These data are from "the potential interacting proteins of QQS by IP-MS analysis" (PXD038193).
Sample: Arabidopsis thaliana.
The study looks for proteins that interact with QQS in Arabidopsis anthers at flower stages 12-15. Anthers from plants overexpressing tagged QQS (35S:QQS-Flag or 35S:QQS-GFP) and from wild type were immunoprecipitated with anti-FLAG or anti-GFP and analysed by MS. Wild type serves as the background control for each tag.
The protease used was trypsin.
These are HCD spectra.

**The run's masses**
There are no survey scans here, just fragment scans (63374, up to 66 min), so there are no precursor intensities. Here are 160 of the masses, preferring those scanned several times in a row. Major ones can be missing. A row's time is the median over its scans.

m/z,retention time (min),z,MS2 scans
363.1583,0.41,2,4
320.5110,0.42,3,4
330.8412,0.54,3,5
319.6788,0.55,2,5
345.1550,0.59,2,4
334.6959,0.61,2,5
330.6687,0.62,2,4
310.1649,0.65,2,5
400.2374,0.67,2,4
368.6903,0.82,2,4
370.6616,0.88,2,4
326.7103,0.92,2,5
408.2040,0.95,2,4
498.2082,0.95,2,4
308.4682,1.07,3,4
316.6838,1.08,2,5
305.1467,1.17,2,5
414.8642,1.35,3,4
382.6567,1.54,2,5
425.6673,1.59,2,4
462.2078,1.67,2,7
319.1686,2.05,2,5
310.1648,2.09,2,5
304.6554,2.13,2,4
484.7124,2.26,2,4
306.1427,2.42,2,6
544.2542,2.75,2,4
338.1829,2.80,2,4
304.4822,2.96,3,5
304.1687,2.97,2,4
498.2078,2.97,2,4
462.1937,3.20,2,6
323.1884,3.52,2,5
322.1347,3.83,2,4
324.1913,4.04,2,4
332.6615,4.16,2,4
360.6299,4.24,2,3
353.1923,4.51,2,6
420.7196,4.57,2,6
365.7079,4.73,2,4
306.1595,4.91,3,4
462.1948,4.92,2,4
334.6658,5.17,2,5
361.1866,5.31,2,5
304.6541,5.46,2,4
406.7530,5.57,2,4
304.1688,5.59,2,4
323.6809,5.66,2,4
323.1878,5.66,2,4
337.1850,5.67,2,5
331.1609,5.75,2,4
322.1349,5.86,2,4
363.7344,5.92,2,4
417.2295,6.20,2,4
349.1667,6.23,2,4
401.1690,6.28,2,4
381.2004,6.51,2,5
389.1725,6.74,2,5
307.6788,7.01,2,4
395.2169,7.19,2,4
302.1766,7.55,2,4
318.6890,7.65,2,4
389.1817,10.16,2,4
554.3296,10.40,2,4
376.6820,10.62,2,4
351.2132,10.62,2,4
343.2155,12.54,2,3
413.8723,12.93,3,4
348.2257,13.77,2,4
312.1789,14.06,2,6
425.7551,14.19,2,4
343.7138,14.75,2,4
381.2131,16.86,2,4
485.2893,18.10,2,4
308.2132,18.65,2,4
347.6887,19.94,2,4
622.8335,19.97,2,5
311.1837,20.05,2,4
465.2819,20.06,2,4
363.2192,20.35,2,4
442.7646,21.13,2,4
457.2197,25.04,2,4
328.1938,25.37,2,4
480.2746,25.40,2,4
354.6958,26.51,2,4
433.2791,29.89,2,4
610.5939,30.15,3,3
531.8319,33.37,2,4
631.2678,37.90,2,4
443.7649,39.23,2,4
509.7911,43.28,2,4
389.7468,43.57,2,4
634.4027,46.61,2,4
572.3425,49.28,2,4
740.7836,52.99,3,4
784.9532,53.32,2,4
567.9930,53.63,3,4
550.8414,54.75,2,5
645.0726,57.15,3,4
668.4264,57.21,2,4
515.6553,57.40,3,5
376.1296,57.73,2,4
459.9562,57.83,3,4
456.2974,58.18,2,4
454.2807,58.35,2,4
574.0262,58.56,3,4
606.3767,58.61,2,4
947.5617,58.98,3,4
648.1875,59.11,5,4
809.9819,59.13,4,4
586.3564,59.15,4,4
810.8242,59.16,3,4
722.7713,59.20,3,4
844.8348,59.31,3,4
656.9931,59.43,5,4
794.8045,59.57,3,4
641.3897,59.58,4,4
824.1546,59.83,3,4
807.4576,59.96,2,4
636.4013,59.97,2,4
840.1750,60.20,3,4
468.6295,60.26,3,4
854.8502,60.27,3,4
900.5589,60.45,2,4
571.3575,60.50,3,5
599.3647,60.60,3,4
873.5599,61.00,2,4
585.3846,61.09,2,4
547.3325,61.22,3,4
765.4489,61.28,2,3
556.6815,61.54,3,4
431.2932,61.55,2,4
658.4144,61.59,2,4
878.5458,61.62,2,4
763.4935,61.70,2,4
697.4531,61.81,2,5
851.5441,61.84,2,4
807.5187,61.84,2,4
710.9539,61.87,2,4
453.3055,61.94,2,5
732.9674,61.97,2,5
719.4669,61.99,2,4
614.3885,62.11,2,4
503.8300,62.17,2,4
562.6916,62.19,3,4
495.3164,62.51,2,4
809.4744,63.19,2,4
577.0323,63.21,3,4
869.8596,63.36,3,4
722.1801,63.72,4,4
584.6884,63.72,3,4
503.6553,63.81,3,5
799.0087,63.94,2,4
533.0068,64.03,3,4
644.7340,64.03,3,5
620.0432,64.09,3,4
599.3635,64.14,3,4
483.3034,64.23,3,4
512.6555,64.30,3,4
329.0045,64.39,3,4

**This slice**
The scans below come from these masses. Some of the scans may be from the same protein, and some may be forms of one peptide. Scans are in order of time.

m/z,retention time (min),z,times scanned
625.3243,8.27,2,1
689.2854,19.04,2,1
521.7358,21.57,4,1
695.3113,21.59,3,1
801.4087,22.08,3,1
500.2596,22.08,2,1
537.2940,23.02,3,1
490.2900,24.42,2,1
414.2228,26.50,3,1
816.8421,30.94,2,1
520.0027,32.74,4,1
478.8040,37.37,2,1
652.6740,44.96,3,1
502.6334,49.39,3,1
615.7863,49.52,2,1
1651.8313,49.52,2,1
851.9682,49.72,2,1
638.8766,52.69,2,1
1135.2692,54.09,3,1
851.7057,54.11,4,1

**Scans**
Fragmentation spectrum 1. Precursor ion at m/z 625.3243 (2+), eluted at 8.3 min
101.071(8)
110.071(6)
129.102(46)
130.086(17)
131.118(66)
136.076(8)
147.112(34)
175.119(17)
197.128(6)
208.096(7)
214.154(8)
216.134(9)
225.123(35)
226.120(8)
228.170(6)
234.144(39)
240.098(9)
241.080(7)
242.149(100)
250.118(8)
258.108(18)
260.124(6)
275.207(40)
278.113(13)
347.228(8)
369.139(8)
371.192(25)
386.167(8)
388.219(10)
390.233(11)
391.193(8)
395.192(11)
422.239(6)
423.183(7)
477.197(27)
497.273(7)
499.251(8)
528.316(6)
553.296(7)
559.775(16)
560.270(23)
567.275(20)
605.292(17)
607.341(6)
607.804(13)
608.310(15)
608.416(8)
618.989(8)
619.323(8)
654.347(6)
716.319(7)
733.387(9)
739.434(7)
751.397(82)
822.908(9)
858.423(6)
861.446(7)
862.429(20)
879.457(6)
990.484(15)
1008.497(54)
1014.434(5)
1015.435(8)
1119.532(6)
Annotated peaks:
- 147.112: y1
- 275.207: y2
- 390.233: y3
- 553.296: y4
- 654.347: y5
- 751.397: y6
- 879.457: y7
- 1008.497: y8
- 242.149: b2
- 371.192: b3
- 499.251: b4
- 129.102: y1-18
- 130.086: y1-17
- 733.387: y6-18
- 861.446: y7-18
- 862.429: y7-17
- 990.484: y8-18
- 1119.532: y9-17
- 559.775: y9-18^2+
- 560.270: y9-17^2+
- 225.123: b2-17
- 214.154: a2
- 226.120: QP internal
- 240.098: QE-18 internal
- 258.108: QE internal
- 386.167: QEQ internal
- 477.197: PTYD internal
- 605.292: PTYDK internal
- 101.071: immonium Q
- 136.076: immonium Y
Assignment: LQEQPTYDKK - almost certain, 99%

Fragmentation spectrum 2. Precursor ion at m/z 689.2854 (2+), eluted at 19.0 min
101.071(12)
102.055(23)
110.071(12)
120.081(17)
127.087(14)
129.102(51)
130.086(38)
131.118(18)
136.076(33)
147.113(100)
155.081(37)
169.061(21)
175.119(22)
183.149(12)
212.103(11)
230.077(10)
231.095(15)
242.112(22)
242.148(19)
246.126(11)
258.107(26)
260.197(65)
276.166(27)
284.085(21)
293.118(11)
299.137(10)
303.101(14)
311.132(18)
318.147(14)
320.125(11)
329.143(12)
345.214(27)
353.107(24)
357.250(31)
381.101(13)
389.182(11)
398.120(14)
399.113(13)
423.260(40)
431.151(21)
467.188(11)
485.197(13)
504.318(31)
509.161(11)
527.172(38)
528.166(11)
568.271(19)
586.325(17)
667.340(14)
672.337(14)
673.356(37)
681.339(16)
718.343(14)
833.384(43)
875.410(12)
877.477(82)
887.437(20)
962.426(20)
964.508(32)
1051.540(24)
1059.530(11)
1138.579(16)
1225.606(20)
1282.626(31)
Annotated peaks:
- 147.113: y1
- 260.197: y2
- 423.260: y3
- 586.325: y4
- 673.356: y5
- 833.384: y6
- 962.426: y7
- 129.102: y1-18
- 130.086: y1-17
- 169.061: b2-18
- 284.085: b3-18
- 399.113: b4-17
- 527.172: b5-18
- 102.055: a1
- 136.076: immonium Y
Assignment: EGDNEC[+57.0215]SYYLK - almost certain, 99%

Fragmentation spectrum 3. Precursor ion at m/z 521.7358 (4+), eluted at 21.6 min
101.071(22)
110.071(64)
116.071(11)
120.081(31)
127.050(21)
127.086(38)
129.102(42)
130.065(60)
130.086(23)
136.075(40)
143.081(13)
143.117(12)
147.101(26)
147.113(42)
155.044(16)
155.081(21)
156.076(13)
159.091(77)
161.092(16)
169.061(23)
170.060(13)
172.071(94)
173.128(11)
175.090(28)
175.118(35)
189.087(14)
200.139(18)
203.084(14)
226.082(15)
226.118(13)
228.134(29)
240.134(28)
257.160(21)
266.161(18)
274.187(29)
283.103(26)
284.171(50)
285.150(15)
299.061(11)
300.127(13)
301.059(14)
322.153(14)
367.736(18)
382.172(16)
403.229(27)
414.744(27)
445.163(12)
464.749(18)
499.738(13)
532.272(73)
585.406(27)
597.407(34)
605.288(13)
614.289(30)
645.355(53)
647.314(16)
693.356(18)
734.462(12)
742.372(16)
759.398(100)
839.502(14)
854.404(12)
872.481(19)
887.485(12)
Annotated peaks:
- 147.113: y1
- 284.171: y2
- 647.314: y5
- 499.738: y8^2+
- 614.289: y10^2+
- 129.102: y1-18
- 130.086: y1-17
- 266.161: y2-18
- 382.172: y3-17
- 605.288: y10-18^2+
- 169.061: b2-18
- 283.103: b3-18
- 300.127: GNQ internal
- 101.071: immonium Q
- 110.071: immonium H
- 120.081: immonium F
- 159.091: immonium W
Assignment: EGNQNQWTQDHVFTDHK - highly likely, 90%
Probably co-isolated: GNINIEEVR, charge 2, m/z 522.28; its peaks: b2 172.071, y1 175.118, y2 274.187, y3 403.229, y4 532.272, y5 645.355, y6 759.398, y7 872.481

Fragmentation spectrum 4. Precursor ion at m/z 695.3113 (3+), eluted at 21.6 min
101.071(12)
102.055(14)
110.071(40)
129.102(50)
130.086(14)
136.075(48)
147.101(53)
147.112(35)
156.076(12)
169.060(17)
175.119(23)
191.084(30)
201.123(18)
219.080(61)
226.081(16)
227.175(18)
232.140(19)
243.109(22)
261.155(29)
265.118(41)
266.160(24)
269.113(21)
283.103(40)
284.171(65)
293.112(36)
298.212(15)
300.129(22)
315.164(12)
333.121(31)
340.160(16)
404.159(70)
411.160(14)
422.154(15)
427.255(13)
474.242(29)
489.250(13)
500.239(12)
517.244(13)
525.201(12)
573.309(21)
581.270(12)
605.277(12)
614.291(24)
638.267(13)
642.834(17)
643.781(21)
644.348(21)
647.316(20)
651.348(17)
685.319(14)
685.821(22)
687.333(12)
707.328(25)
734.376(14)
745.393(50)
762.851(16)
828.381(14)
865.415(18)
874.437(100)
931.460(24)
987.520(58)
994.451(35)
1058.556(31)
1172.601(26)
Same neutral mass as scan 3, in a different charge state and at about the same time. Recurring here: that scan's y1, y2, y5 and y10^2+.
Annotated peaks:
- 147.112: y1
- 284.171: y2
- 647.316: y5
- 614.291: y10^2+
- 707.328: y11^2+
- 828.381: y13^2+
- 129.102: y1-18
- 130.086: y1-17
- 266.160: y2-18
- 762.851: y12-17^2+
- 169.060: b2-18
- 283.103: b3-18
- 411.160: b4-18
- 525.201: b5-18
- 102.055: a1
- 300.129: GNQ internal
- 101.071: immonium Q
- 110.071: immonium H
Assignment: EGNQNQWTQDHVFTDHK - highly likely, 90%
Probably co-isolated: M[+15.9949]ANAIETAVNQGR, charge 2, m/z 695.84; its peaks: y1 175.119, b2 219.080, y2 232.140, b3 333.121, b4 404.159, y4 474.242, b5 517.244, y5 573.309, y6 644.348, y7 745.393, y8 874.437, y9 987.520, y10 1058.556, y11 1172.601

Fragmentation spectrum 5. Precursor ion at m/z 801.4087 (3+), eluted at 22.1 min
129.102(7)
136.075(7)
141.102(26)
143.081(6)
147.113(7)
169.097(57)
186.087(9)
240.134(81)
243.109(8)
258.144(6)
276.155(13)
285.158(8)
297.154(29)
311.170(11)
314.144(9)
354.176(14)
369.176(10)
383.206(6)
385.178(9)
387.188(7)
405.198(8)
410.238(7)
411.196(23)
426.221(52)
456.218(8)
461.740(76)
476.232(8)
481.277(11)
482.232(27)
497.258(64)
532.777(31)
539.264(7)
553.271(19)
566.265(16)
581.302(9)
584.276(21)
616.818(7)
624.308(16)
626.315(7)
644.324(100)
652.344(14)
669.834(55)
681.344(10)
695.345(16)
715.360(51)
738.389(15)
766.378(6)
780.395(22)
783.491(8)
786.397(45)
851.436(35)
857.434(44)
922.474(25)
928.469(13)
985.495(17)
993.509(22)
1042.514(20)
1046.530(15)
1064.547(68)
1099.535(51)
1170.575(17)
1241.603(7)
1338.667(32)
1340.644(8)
Annotated peaks:
- 147.113: y1
- 276.155: y2
- 405.198: y3
- 476.232: y4
- 644.324: y6
- 715.360: y7
- 786.397: y8
- 857.434: y9
- 928.469: y10
- 985.495: y11
- 1042.514: y12
- 1099.535: y13
- 1170.575: y14
- 1241.603: y15
- 1338.667: y16
- 669.834: y16^2+
- 285.158: b4
- 456.218: b7
- 584.276: b9
- 780.395: b11
- 851.436: b12
- 922.474: b13
- 993.509: b14
- 1064.547: b15
- 258.144: y2-18
- 387.188: y3-18
- 626.315: y6-18
- 566.265: b9-18
- 1046.530: b15-18
- 129.102: a2
- 141.102: AP-28 internal
- 143.081: AA internal
- 169.097: AP internal
- 186.087: GAG internal
- 240.134: AAP internal
- 243.109: GAGG internal
- 297.154: PAAG internal
- 311.170: AAAP internal
- 354.176: PAAGG internal
- 369.176: PAAE internal
- 410.238: PVAAA internal
- 411.196: PAAGGG internal
- 481.277: PVAAAA internal
Assignment: VGAGGGGGAPVAAAAPAAGGGAAAAPAAEEK - almost certain, 99%

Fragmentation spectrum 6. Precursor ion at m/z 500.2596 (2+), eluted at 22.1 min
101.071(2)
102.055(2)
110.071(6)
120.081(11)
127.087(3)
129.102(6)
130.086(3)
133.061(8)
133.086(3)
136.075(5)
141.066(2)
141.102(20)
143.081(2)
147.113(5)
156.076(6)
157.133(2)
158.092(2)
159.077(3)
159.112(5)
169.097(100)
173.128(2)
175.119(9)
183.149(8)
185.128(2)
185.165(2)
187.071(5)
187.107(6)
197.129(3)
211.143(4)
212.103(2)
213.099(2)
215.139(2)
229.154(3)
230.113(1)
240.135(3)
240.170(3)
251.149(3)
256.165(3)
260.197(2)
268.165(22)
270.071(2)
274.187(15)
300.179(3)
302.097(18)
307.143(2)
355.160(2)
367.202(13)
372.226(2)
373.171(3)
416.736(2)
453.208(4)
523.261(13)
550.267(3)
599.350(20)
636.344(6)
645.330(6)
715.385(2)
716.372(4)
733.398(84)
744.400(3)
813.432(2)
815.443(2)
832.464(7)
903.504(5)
Annotated peaks:
- 175.119: y1
- 274.187: y2
- 599.350: y5
- 300.179: y5^2+
- 187.071: b2
- 302.097: b3
- 158.092: y1-17
- 159.077: a2
Assignment: ADDVPLDVR - almost certain, 99%

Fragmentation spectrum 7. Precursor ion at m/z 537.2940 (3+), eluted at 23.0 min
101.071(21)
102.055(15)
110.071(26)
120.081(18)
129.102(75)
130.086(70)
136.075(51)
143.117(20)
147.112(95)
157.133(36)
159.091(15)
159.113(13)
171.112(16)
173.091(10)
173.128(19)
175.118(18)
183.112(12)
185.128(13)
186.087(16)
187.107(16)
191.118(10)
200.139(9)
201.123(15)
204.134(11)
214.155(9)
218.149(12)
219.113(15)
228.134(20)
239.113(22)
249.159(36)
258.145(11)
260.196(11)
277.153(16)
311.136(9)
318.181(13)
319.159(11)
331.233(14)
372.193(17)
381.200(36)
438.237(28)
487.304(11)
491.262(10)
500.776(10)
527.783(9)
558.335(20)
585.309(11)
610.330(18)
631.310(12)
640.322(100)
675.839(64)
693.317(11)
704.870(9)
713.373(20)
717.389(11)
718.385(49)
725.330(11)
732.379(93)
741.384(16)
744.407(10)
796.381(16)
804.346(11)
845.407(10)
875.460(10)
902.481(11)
Annotated peaks:
- 147.112: y1
- 260.196: y2
- 331.233: y3
- 500.776: y9^2+
- 713.373: y13^2+
- 185.128: b2
- 610.330: b6
- 640.322: b12^2+
- 675.839: b13^2+
- 732.379: b14^2+
- 129.102: y1-18
- 130.086: y1-17
- 191.118: b4-17^2+
- 631.310: b12-18^2+
- 157.133: a2
- 214.155: a3
- 143.117: IG-28 internal
- 171.112: IG internal
- 173.091: AT internal
- 102.055: immonium E
Assignment: AIGRPDEATRPDALK - highly likely, 85%

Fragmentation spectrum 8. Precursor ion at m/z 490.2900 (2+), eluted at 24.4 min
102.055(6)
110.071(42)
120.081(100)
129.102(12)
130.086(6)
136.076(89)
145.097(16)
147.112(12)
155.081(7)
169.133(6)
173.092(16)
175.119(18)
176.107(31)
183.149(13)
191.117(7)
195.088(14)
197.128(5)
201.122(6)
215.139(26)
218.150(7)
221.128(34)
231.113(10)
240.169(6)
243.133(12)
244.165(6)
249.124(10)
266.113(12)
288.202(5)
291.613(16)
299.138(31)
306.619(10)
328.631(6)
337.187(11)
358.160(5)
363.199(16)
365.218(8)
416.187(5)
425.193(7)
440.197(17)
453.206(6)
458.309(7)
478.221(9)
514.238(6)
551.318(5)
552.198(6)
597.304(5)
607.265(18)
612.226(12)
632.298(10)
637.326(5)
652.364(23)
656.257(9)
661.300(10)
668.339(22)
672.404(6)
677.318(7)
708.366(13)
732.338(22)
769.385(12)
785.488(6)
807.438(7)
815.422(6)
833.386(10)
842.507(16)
Annotated peaks:
- 175.119: y1
- 288.202: y2
- 458.309: y4
- 672.404: y6
- 785.488: y7
- 842.507: y8
- 195.088: b2
- 110.071: immonium H
Assignment: HGLVDAVIR - highly likely, 90%

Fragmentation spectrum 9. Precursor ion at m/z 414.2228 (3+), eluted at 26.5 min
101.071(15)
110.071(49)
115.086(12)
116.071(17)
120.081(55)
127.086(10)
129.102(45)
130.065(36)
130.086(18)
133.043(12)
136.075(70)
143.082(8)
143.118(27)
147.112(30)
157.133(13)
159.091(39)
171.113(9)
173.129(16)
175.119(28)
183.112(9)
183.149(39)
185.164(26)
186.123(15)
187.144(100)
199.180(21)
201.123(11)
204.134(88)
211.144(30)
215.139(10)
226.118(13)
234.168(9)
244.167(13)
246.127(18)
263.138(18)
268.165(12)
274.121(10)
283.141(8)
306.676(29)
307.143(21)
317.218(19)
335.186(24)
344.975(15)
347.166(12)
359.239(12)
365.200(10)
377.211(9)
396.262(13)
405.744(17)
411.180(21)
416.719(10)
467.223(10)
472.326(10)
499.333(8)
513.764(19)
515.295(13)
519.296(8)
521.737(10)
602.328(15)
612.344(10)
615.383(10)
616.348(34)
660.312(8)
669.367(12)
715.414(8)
Annotated peaks:
- 147.112: y1
- 307.143: y2
- 519.296: y4
- 616.348: y5
- 513.764: y8^2+
- 215.139: b2
- 129.102: y1-18
- 130.086: y1-17
- 187.144: a2
- 411.180: C[+57.0215]LH internal
- 110.071: immonium H
- 133.043: immonium C(cam)
Assignment: TIC[+57.0215]LHPLVC[+57.0215]K - almost certain, 99%

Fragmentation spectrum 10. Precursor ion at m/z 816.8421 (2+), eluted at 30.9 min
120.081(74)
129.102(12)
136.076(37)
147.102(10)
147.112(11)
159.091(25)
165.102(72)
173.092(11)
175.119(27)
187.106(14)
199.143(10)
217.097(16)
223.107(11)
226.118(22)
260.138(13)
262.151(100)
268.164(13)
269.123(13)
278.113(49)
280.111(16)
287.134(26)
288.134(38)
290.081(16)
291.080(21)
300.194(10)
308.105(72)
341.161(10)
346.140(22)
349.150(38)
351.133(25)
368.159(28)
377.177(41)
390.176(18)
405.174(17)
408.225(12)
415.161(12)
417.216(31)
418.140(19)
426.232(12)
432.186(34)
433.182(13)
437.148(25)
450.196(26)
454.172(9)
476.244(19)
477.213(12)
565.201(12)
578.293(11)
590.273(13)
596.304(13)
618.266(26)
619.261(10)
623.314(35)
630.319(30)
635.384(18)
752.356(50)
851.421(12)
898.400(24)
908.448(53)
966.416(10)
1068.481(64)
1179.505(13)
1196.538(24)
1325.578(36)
Annotated peaks:
- 175.119: y1
- 262.151: y2
- 377.177: y3
- 476.244: y4
- 623.314: y5
- 752.356: y6
- 851.421: y7
- 908.448: y8
- 1068.481: y9
- 1196.538: y10
- 1325.578: y11
- 308.105: b2
- 437.148: b3
- 565.201: b4
- 1179.505: y10-17
- 280.111: a2
- 290.081: C[+57.0215]E internal
- 418.140: C[+57.0215]EQ internal
- 120.081: immonium F
Assignment: FC[+57.0215]EQC[+57.0215]GVEFVDSR - almost certain, 99%

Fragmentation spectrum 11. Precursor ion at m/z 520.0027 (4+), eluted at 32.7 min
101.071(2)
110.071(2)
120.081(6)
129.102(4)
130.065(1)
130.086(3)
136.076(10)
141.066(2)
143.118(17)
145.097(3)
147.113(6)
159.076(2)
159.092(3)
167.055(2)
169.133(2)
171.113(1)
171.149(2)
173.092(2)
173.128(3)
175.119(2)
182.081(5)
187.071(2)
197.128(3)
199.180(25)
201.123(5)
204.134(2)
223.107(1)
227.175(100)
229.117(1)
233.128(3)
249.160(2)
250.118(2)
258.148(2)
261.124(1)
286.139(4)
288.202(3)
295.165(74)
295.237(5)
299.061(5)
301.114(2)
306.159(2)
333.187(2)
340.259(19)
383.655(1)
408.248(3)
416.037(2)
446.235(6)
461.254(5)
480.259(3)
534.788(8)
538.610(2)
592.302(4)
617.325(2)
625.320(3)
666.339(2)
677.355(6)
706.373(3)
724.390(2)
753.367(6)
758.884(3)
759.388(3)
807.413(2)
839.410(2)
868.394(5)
Annotated peaks:
- 175.119: y1
- 333.187: y3
- 461.254: y8^2+
- 534.788: y9^2+
- 592.302: y10^2+
- 677.355: y12^2+
- 758.884: y13^2+
- 807.413: y14^2+
- 538.610: y14^3+
- 187.071: b2
- 301.114: b3
- 706.373: y6-17
- 159.076: a2
- 110.071: immonium H
- 120.081: immonium F
- 136.076: immonium Y
- 759.388: y13^2+ iso1
Assignment: ADNYPYGIDFPTHRPTGR - highly likely, 90%

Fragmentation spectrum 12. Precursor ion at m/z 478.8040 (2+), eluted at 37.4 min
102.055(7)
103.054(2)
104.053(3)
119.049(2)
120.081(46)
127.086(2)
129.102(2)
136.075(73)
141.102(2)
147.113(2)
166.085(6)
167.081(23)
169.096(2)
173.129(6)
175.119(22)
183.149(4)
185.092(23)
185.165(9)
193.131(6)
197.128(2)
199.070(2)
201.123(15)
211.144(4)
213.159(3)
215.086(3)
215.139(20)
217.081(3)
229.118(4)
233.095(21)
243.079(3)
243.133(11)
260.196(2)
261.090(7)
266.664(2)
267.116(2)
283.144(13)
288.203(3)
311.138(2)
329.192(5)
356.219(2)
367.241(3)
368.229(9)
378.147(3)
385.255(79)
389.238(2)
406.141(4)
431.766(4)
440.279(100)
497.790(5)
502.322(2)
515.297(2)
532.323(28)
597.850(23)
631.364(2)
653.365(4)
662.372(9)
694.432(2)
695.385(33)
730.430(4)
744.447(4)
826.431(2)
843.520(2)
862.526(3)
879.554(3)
Annotated peaks:
- 147.113: y1
- 389.238: y3
- 502.322: y4
- 744.447: y6
- 843.520: y7
- 213.159: b2
- 129.102: y1-18
- 185.165: a2
- 102.055: immonium E
Assignment: IVEILLEK - about even, 60%; else LLERAAKR - less likely, 10%
Different peptides fit this precursor.

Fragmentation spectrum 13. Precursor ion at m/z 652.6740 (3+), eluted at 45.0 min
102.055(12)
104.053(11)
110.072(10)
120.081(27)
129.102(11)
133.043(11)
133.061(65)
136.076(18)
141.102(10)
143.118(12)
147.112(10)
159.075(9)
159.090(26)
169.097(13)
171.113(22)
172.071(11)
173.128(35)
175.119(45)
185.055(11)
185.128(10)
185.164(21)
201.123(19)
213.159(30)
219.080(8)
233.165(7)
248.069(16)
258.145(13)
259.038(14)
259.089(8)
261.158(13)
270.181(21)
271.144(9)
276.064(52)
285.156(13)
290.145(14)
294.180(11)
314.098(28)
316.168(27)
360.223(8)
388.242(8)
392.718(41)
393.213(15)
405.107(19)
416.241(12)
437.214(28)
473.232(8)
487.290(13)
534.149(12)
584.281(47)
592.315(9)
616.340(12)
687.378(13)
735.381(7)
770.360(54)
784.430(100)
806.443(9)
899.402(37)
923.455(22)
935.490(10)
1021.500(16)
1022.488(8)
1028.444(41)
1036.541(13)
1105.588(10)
Annotated peaks:
- 175.119: y1
- 616.340: y5
- 687.378: y6
- 784.430: y7
- 392.718: y7^2+
- 213.159: b2
- 185.164: a2
- 258.145: VTG internal
- 102.055: immonium E
- 104.053: immonium M
- 133.043: immonium C(cam)
Assignment: VLVTGTGPMGC[+57.0215]VPAELAQR - highly likely, 90%
Probably co-isolated: DC[+57.0215]EEWFFDR, charge 2, m/z 652.26; its peaks: b2 276.064, y2 290.145, b3 405.107, y3 437.214, b4 534.149, y4 584.281, y5 770.360, y6 899.402, y7 1028.444

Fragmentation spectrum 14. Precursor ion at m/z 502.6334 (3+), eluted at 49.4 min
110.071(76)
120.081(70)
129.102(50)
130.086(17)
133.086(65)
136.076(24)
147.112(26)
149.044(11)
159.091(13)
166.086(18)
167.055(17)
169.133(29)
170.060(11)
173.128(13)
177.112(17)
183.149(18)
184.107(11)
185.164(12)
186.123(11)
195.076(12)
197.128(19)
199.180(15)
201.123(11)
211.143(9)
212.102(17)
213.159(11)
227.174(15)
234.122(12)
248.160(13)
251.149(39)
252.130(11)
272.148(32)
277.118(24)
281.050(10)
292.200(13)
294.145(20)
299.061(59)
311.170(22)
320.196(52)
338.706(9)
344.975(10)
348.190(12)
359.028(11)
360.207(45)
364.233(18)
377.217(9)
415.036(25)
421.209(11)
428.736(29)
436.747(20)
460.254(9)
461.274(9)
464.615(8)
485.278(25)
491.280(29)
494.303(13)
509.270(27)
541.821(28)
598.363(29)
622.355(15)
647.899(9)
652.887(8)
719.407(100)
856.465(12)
Annotated peaks:
- 147.112: y1
- 248.160: y2
- 509.270: y5
- 622.355: y6
- 719.407: y7
- 360.207: y7^2+
- 856.465: y8
- 428.736: y8^2+
- 485.278: y9^2+
- 541.821: y10^2+
- 598.363: y11^2+
- 647.899: y12^2+
- 464.615: y13^3+
- 212.102: b2
- 311.170: b3
- 129.102: y1-18
- 130.086: y1-17
- 377.217: y3-18
- 195.076: b2-17
- 294.145: b3-17
- 184.107: a2
- 169.133: PV-28 internal
- 183.149: PL-28 internal
- 185.164: VL-28 internal
- 197.128: PV internal
- 199.180: LL-28 internal
- 211.143: PL internal
- 213.159: VL internal
- 227.174: LL internal
- 251.149: LH internal
- 364.233: LLH internal
- 110.071: immonium H
- 120.081: immonium F
Assignment: NPVLLLHPLGGFTK - almost certain, 99%

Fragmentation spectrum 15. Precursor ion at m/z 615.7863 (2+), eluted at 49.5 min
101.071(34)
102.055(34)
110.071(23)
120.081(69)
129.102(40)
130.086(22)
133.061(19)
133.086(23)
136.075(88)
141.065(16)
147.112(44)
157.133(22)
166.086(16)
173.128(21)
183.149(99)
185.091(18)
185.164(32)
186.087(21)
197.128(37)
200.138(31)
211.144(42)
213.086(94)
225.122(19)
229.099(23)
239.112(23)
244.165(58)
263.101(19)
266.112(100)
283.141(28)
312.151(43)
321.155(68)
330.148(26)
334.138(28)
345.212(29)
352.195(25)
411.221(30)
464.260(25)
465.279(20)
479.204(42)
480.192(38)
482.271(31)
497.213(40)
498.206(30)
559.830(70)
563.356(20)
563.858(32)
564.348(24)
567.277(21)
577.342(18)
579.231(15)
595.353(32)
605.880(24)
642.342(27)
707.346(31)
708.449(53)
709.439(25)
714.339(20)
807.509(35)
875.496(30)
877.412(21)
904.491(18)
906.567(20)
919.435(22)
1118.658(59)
Annotated peaks:
- 147.112: y1
- 567.277: y4
- 714.339: y5
- 877.412: y6
- 225.122: b2
- 129.102: y1-18
- 130.086: y1-17
- 197.128: a2
- 101.071: immonium Q
- 102.055: immonium E
- 120.081: immonium F
- 136.075: immonium Y
Assignment: [-17.0265]-QLEYFEQYK - almost certain, 99%
Probably co-isolated: QGPMTPLPDVVIIHTPK, charge 3, m/z 615.01; its peaks: b2 186.087, y2 244.165, b3 283.141, y3 345.212, y4 482.271, y5 595.353, y7 807.509, y8 906.567, y10 1118.658

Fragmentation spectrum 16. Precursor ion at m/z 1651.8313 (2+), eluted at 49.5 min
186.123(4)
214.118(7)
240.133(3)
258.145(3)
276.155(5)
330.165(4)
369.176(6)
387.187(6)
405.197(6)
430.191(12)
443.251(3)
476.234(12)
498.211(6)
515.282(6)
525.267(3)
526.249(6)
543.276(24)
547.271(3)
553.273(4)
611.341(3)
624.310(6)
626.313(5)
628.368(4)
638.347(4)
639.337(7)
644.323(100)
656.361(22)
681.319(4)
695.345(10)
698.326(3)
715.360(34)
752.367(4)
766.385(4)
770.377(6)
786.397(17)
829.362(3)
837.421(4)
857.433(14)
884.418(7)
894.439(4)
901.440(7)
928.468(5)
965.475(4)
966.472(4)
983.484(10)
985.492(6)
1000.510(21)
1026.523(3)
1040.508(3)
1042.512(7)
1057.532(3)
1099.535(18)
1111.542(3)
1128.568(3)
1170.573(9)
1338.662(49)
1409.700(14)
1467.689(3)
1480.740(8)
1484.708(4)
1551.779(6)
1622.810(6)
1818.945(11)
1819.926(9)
Against scan 5, this peptide measures about 900.44 Da heavier. The peaks in common include that scan's y8, y9, y10, y11, y12, y13, y14 and y16. Moved by the same mass: that scan's b9 to 1484.708 (b17 here).
Annotated peaks:
- 276.155: y2
- 405.197: y3
- 476.234: y4
- 547.271: y5
- 644.323: y6
- 715.360: y7
- 786.397: y8
- 857.433: y9
- 928.468: y10
- 985.492: y11
- 1042.512: y12
- 1099.535: y13
- 1170.573: y14
- 1338.662: y16
- 1409.700: y17
- 1480.740: y18
- 1551.779: y19
- 1622.810: y20
- 1818.945: y22
- 214.118: b2
- 430.191: b4
- 543.276: b5
- 656.361: b6
- 901.440: b8
- 1000.510: b9
- 1057.532: b10
- 1128.568: b11
- 1484.708: b17
- 258.145: y2-18
- 387.187: y3-18
- 626.313: y6-18
- 525.267: b5-18
- 526.249: b5-17
- 638.347: b6-18
- 639.337: b6-17
- 770.377: b7-17
- 884.418: b8-17
- 983.484: b9-17
- 1040.508: b10-17
- 1111.542: b11-17
- 1467.689: b17-17
- 186.123: a2
- 515.282: a5
- 628.368: a6
- 240.133: AAP internal
- 330.165: TDL internal
- 369.176: PAAE internal
- 443.251: TDLI internal
Assignment: NVTDLIMNVGAGGGGGAPVAAAAPAAGGGAAAAPAAEEK - almost certain, 99%

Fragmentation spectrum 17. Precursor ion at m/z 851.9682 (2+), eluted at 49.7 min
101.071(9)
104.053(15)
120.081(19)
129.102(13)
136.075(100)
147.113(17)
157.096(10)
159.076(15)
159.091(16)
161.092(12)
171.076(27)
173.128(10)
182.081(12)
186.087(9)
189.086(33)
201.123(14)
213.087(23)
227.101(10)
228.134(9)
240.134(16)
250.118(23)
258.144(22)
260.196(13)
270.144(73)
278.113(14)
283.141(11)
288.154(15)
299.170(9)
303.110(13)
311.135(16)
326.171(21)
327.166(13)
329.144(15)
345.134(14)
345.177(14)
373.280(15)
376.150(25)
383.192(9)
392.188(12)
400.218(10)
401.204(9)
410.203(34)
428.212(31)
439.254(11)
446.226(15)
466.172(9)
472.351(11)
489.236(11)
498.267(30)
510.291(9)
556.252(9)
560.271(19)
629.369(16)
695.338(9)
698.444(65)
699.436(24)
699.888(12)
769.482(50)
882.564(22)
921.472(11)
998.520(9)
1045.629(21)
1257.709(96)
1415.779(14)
Annotated peaks:
- 147.113: y1
- 260.196: y2
- 373.280: y3
- 472.351: y4
- 698.444: y6
- 769.482: y7
- 882.564: y8
- 1045.629: y9
- 1257.709: y11
- 1415.779: y13
- 189.086: b2
- 288.154: b3
- 345.177: b4
- 446.226: b5
- 129.102: y1-18
- 699.888: y13-17^2+
- 171.076: b2-18
- 270.144: b3-18
- 327.166: b4-18
- 428.212: b5-18
- 161.092: a2
- 157.096: VG internal
- 159.076: GT internal
- 173.128: TV-28 internal
- 201.123: TV internal
- 213.087: PD internal
- 227.101: PE internal
- 240.134: TVG-18 internal
- 258.144: TVG internal
- 326.171: PEV internal
- 376.150: PDY internal
- 439.254: PEVL internal
- 489.236: PDYI internal
- 560.271: PDYIA internal
- 136.075: immonium Y
Assignment: STVGTPDYIAPEVLLK - almost certain, 99%

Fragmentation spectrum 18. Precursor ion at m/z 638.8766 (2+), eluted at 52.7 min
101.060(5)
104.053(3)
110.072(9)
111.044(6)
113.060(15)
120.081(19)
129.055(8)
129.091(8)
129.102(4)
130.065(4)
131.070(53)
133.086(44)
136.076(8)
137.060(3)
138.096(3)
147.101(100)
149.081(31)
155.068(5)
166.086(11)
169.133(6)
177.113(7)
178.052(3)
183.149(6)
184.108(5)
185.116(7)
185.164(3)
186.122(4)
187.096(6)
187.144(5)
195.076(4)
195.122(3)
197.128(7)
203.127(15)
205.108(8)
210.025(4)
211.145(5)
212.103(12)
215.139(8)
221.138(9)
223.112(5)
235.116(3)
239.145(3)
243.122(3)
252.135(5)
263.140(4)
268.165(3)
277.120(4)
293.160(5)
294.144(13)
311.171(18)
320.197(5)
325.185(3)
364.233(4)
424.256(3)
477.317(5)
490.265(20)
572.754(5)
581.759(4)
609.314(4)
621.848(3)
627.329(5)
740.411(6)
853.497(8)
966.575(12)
Compared with scan 14, this peptide measures about 229.14 Da lighter. The peaks in common include that scan's b2 and b3. Moved by the same mass: that scan's y7 to 490.265 (y5 here), y8 to 627.329 (y6 here).
Annotated peaks:
- 166.086: y1
- 490.265: y5
- 627.329: y6
- 740.411: y7
- 853.497: y8
- 966.575: y9
- 212.103: b2
- 311.171: b3
- 424.256: b4
- 195.076: b2-17
- 293.160: b3-18
- 294.144: b3-17
- 184.108: a2
- 268.165: PLG internal
- 325.185: PLGG internal
- 364.233: LLH internal
- 477.317: LLLH internal
- 110.072: immonium H
- 120.081: immonium F
Assignment: NPVLLLHPLGGF - almost certain, 99%

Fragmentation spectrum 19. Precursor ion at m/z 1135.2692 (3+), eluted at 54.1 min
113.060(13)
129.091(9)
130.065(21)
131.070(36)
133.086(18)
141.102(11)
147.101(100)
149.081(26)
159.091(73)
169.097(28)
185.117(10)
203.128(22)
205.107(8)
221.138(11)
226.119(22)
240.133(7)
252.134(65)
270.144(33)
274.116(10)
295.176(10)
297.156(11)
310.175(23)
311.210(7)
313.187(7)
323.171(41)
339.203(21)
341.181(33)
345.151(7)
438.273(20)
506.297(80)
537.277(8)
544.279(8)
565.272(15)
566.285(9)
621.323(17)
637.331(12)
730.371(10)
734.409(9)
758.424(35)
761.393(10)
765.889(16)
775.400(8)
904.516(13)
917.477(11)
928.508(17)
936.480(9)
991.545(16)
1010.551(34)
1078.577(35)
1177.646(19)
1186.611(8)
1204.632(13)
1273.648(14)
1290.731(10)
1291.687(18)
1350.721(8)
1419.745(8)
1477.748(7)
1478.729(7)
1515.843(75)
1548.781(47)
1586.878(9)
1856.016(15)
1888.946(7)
Annotated peaks:
- 310.175: y2
- 506.297: y4
- 621.323: y5
- 734.409: y6
- 904.516: y8
- 991.545: y9
- 1078.577: y10
- 1177.646: y11
- 1290.731: y12
- 1515.843: y15
- 758.424: y15^2+
- 1586.878: y16
- 1856.016: y19
- 928.508: y19^2+
- 565.272: b5
- 761.393: b7
- 917.477: b9
- 1204.632: b12
- 1477.748: b14
- 1548.781: b15
- 1888.946: b19
- 544.279: b11-18^2+
- 1186.611: b12-18
- 1273.648: b13-18
- 637.331: b13-18^2+
- 730.371: b14-18^2+
- 765.889: b15-18^2+
- 537.277: a5
- 141.102: AP-28 internal
- 169.097: AP internal
- 226.119: APG internal
- 240.133: APA internal
- 252.134: PAT-18 internal
- 270.144: PAT internal
- 274.116: SW internal
- 297.156: APGA internal
- 339.203: PGAL internal
- 341.181: APAT internal
- 438.273: PGALV internal
- 159.091: immonium W
Assignment: IDQAHPVGVTSVSWAPATAPGALVSSGLLDPVYK - almost certain, 99%

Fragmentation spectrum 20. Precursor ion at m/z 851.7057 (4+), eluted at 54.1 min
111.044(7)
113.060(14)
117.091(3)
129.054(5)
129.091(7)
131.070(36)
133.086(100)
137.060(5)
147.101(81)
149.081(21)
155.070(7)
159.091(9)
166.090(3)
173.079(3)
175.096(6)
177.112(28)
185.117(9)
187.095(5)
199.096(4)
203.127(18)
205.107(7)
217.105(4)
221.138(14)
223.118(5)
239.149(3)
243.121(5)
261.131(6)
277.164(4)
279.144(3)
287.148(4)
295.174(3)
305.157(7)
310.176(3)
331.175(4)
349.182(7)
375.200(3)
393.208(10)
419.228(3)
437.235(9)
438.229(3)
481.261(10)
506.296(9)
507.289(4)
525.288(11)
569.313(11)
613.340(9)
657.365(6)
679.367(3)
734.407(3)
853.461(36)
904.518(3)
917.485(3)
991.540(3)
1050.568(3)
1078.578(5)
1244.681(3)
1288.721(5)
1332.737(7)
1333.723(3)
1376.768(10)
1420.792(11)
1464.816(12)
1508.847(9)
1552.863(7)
Same neutral mass as scan 19, at another charge and at about the same time. The peaks in common include that scan's b9, y2, y4, y6, y8, y9 and y10.
Annotated peaks:
- 310.176: y2
- 506.296: y4
- 734.407: y6
- 904.518: y8
- 991.540: y9
- 1078.578: y10
- 917.485: b9
- 159.091: immonium W
Assignment: IDQAHPVGVTSVSWAPATAPGALVSSGLLDPVYK - about even, 60%

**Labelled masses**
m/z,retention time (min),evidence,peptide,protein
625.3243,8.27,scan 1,LQEQPTYDKK,TCTP1
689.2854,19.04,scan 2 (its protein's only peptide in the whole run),EGDNEC[+57.0215]SYYLK,At2g47850 (rests on one peptide)
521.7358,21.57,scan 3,EGNQNQWTQDHVFTDHK,SEC13B
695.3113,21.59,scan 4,EGNQNQWTQDHVFTDHK,SEC13B
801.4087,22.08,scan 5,VGAGGGGGAPVAAAAPAAGGGAAAAPAAEEK,RPP1A
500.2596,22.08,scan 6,ADDVPLDVR,APS2
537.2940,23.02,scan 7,AIGRPDEATRPDALK,TIP1-1
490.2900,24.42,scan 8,HGLVDAVIR,F17J6.9
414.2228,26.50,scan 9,TIC[+57.0215]LHPLVC[+57.0215]K,rpoC1
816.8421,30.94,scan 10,FC[+57.0215]EQC[+57.0215]GVEFVDSR,rpoC1
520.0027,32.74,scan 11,ADNYPYGIDFPTHRPTGR,At5g33370
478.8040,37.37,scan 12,IVEILLEK (uncertain),"FTSH8, if the peptide is right"
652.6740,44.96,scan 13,VLVTGTGPMGC[+57.0215]VPAELAQR,At5g33370
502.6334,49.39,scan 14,NPVLLLHPLGGFTK,APS2
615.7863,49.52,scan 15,[-17.0265]-QLEYFEQYK,At5g33370
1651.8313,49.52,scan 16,NVTDLIMNVGAGGGGGAPVAAAAPAAGGGAAAAPAAEEK,RPP1A
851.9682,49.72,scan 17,STVGTPDYIAPEVLLK,non-specific serine/threonine protein kinase (A0A7G2DU36)
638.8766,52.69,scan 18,NPVLLLHPLGGF,APS2
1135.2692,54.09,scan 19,IDQAHPVGVTSVSWAPATAPGALVSSGLLDPVYK,SEC13B
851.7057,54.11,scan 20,IDQAHPVGVTSVSWAPATAPGALVSSGLLDPVYK (uncertain),"SEC13B, if the peptide is right"

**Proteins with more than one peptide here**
- Scans 3, 4 and 19: 2 peptides of Protein transport protein SEC13 homolog B (SEC13B, O64740). These scans cover residues 87-103 and 145-178 of its 302 residues. Scan 20 may belong here too.
- Scans 5 and 16: 2 peptides of Large ribosomal subunit protein P1w (RPP1A, Q8LCW9). These scans cover residues 55-93 of its 112 residues.
- Scans 6, 14 and 18: 3 peptides of ATP sulfurylase 2 (APS2, Q43870). These scans cover residues 288-310 of its 476 residues.
- Scans 9 and 10: 2 peptides of DNA-directed RNA polymerase subunit beta' (rpoC1, P56763). These scans cover residues 86-98 and 475-484 of its 680 residues.
- Scans 11, 13 and 15: 3 peptides of GDSL esterase/lipase At5g33370 (At5g33370, Q8LB81). These scans cover residues 53-70, 133-141 and 215-233 of its 366 residues.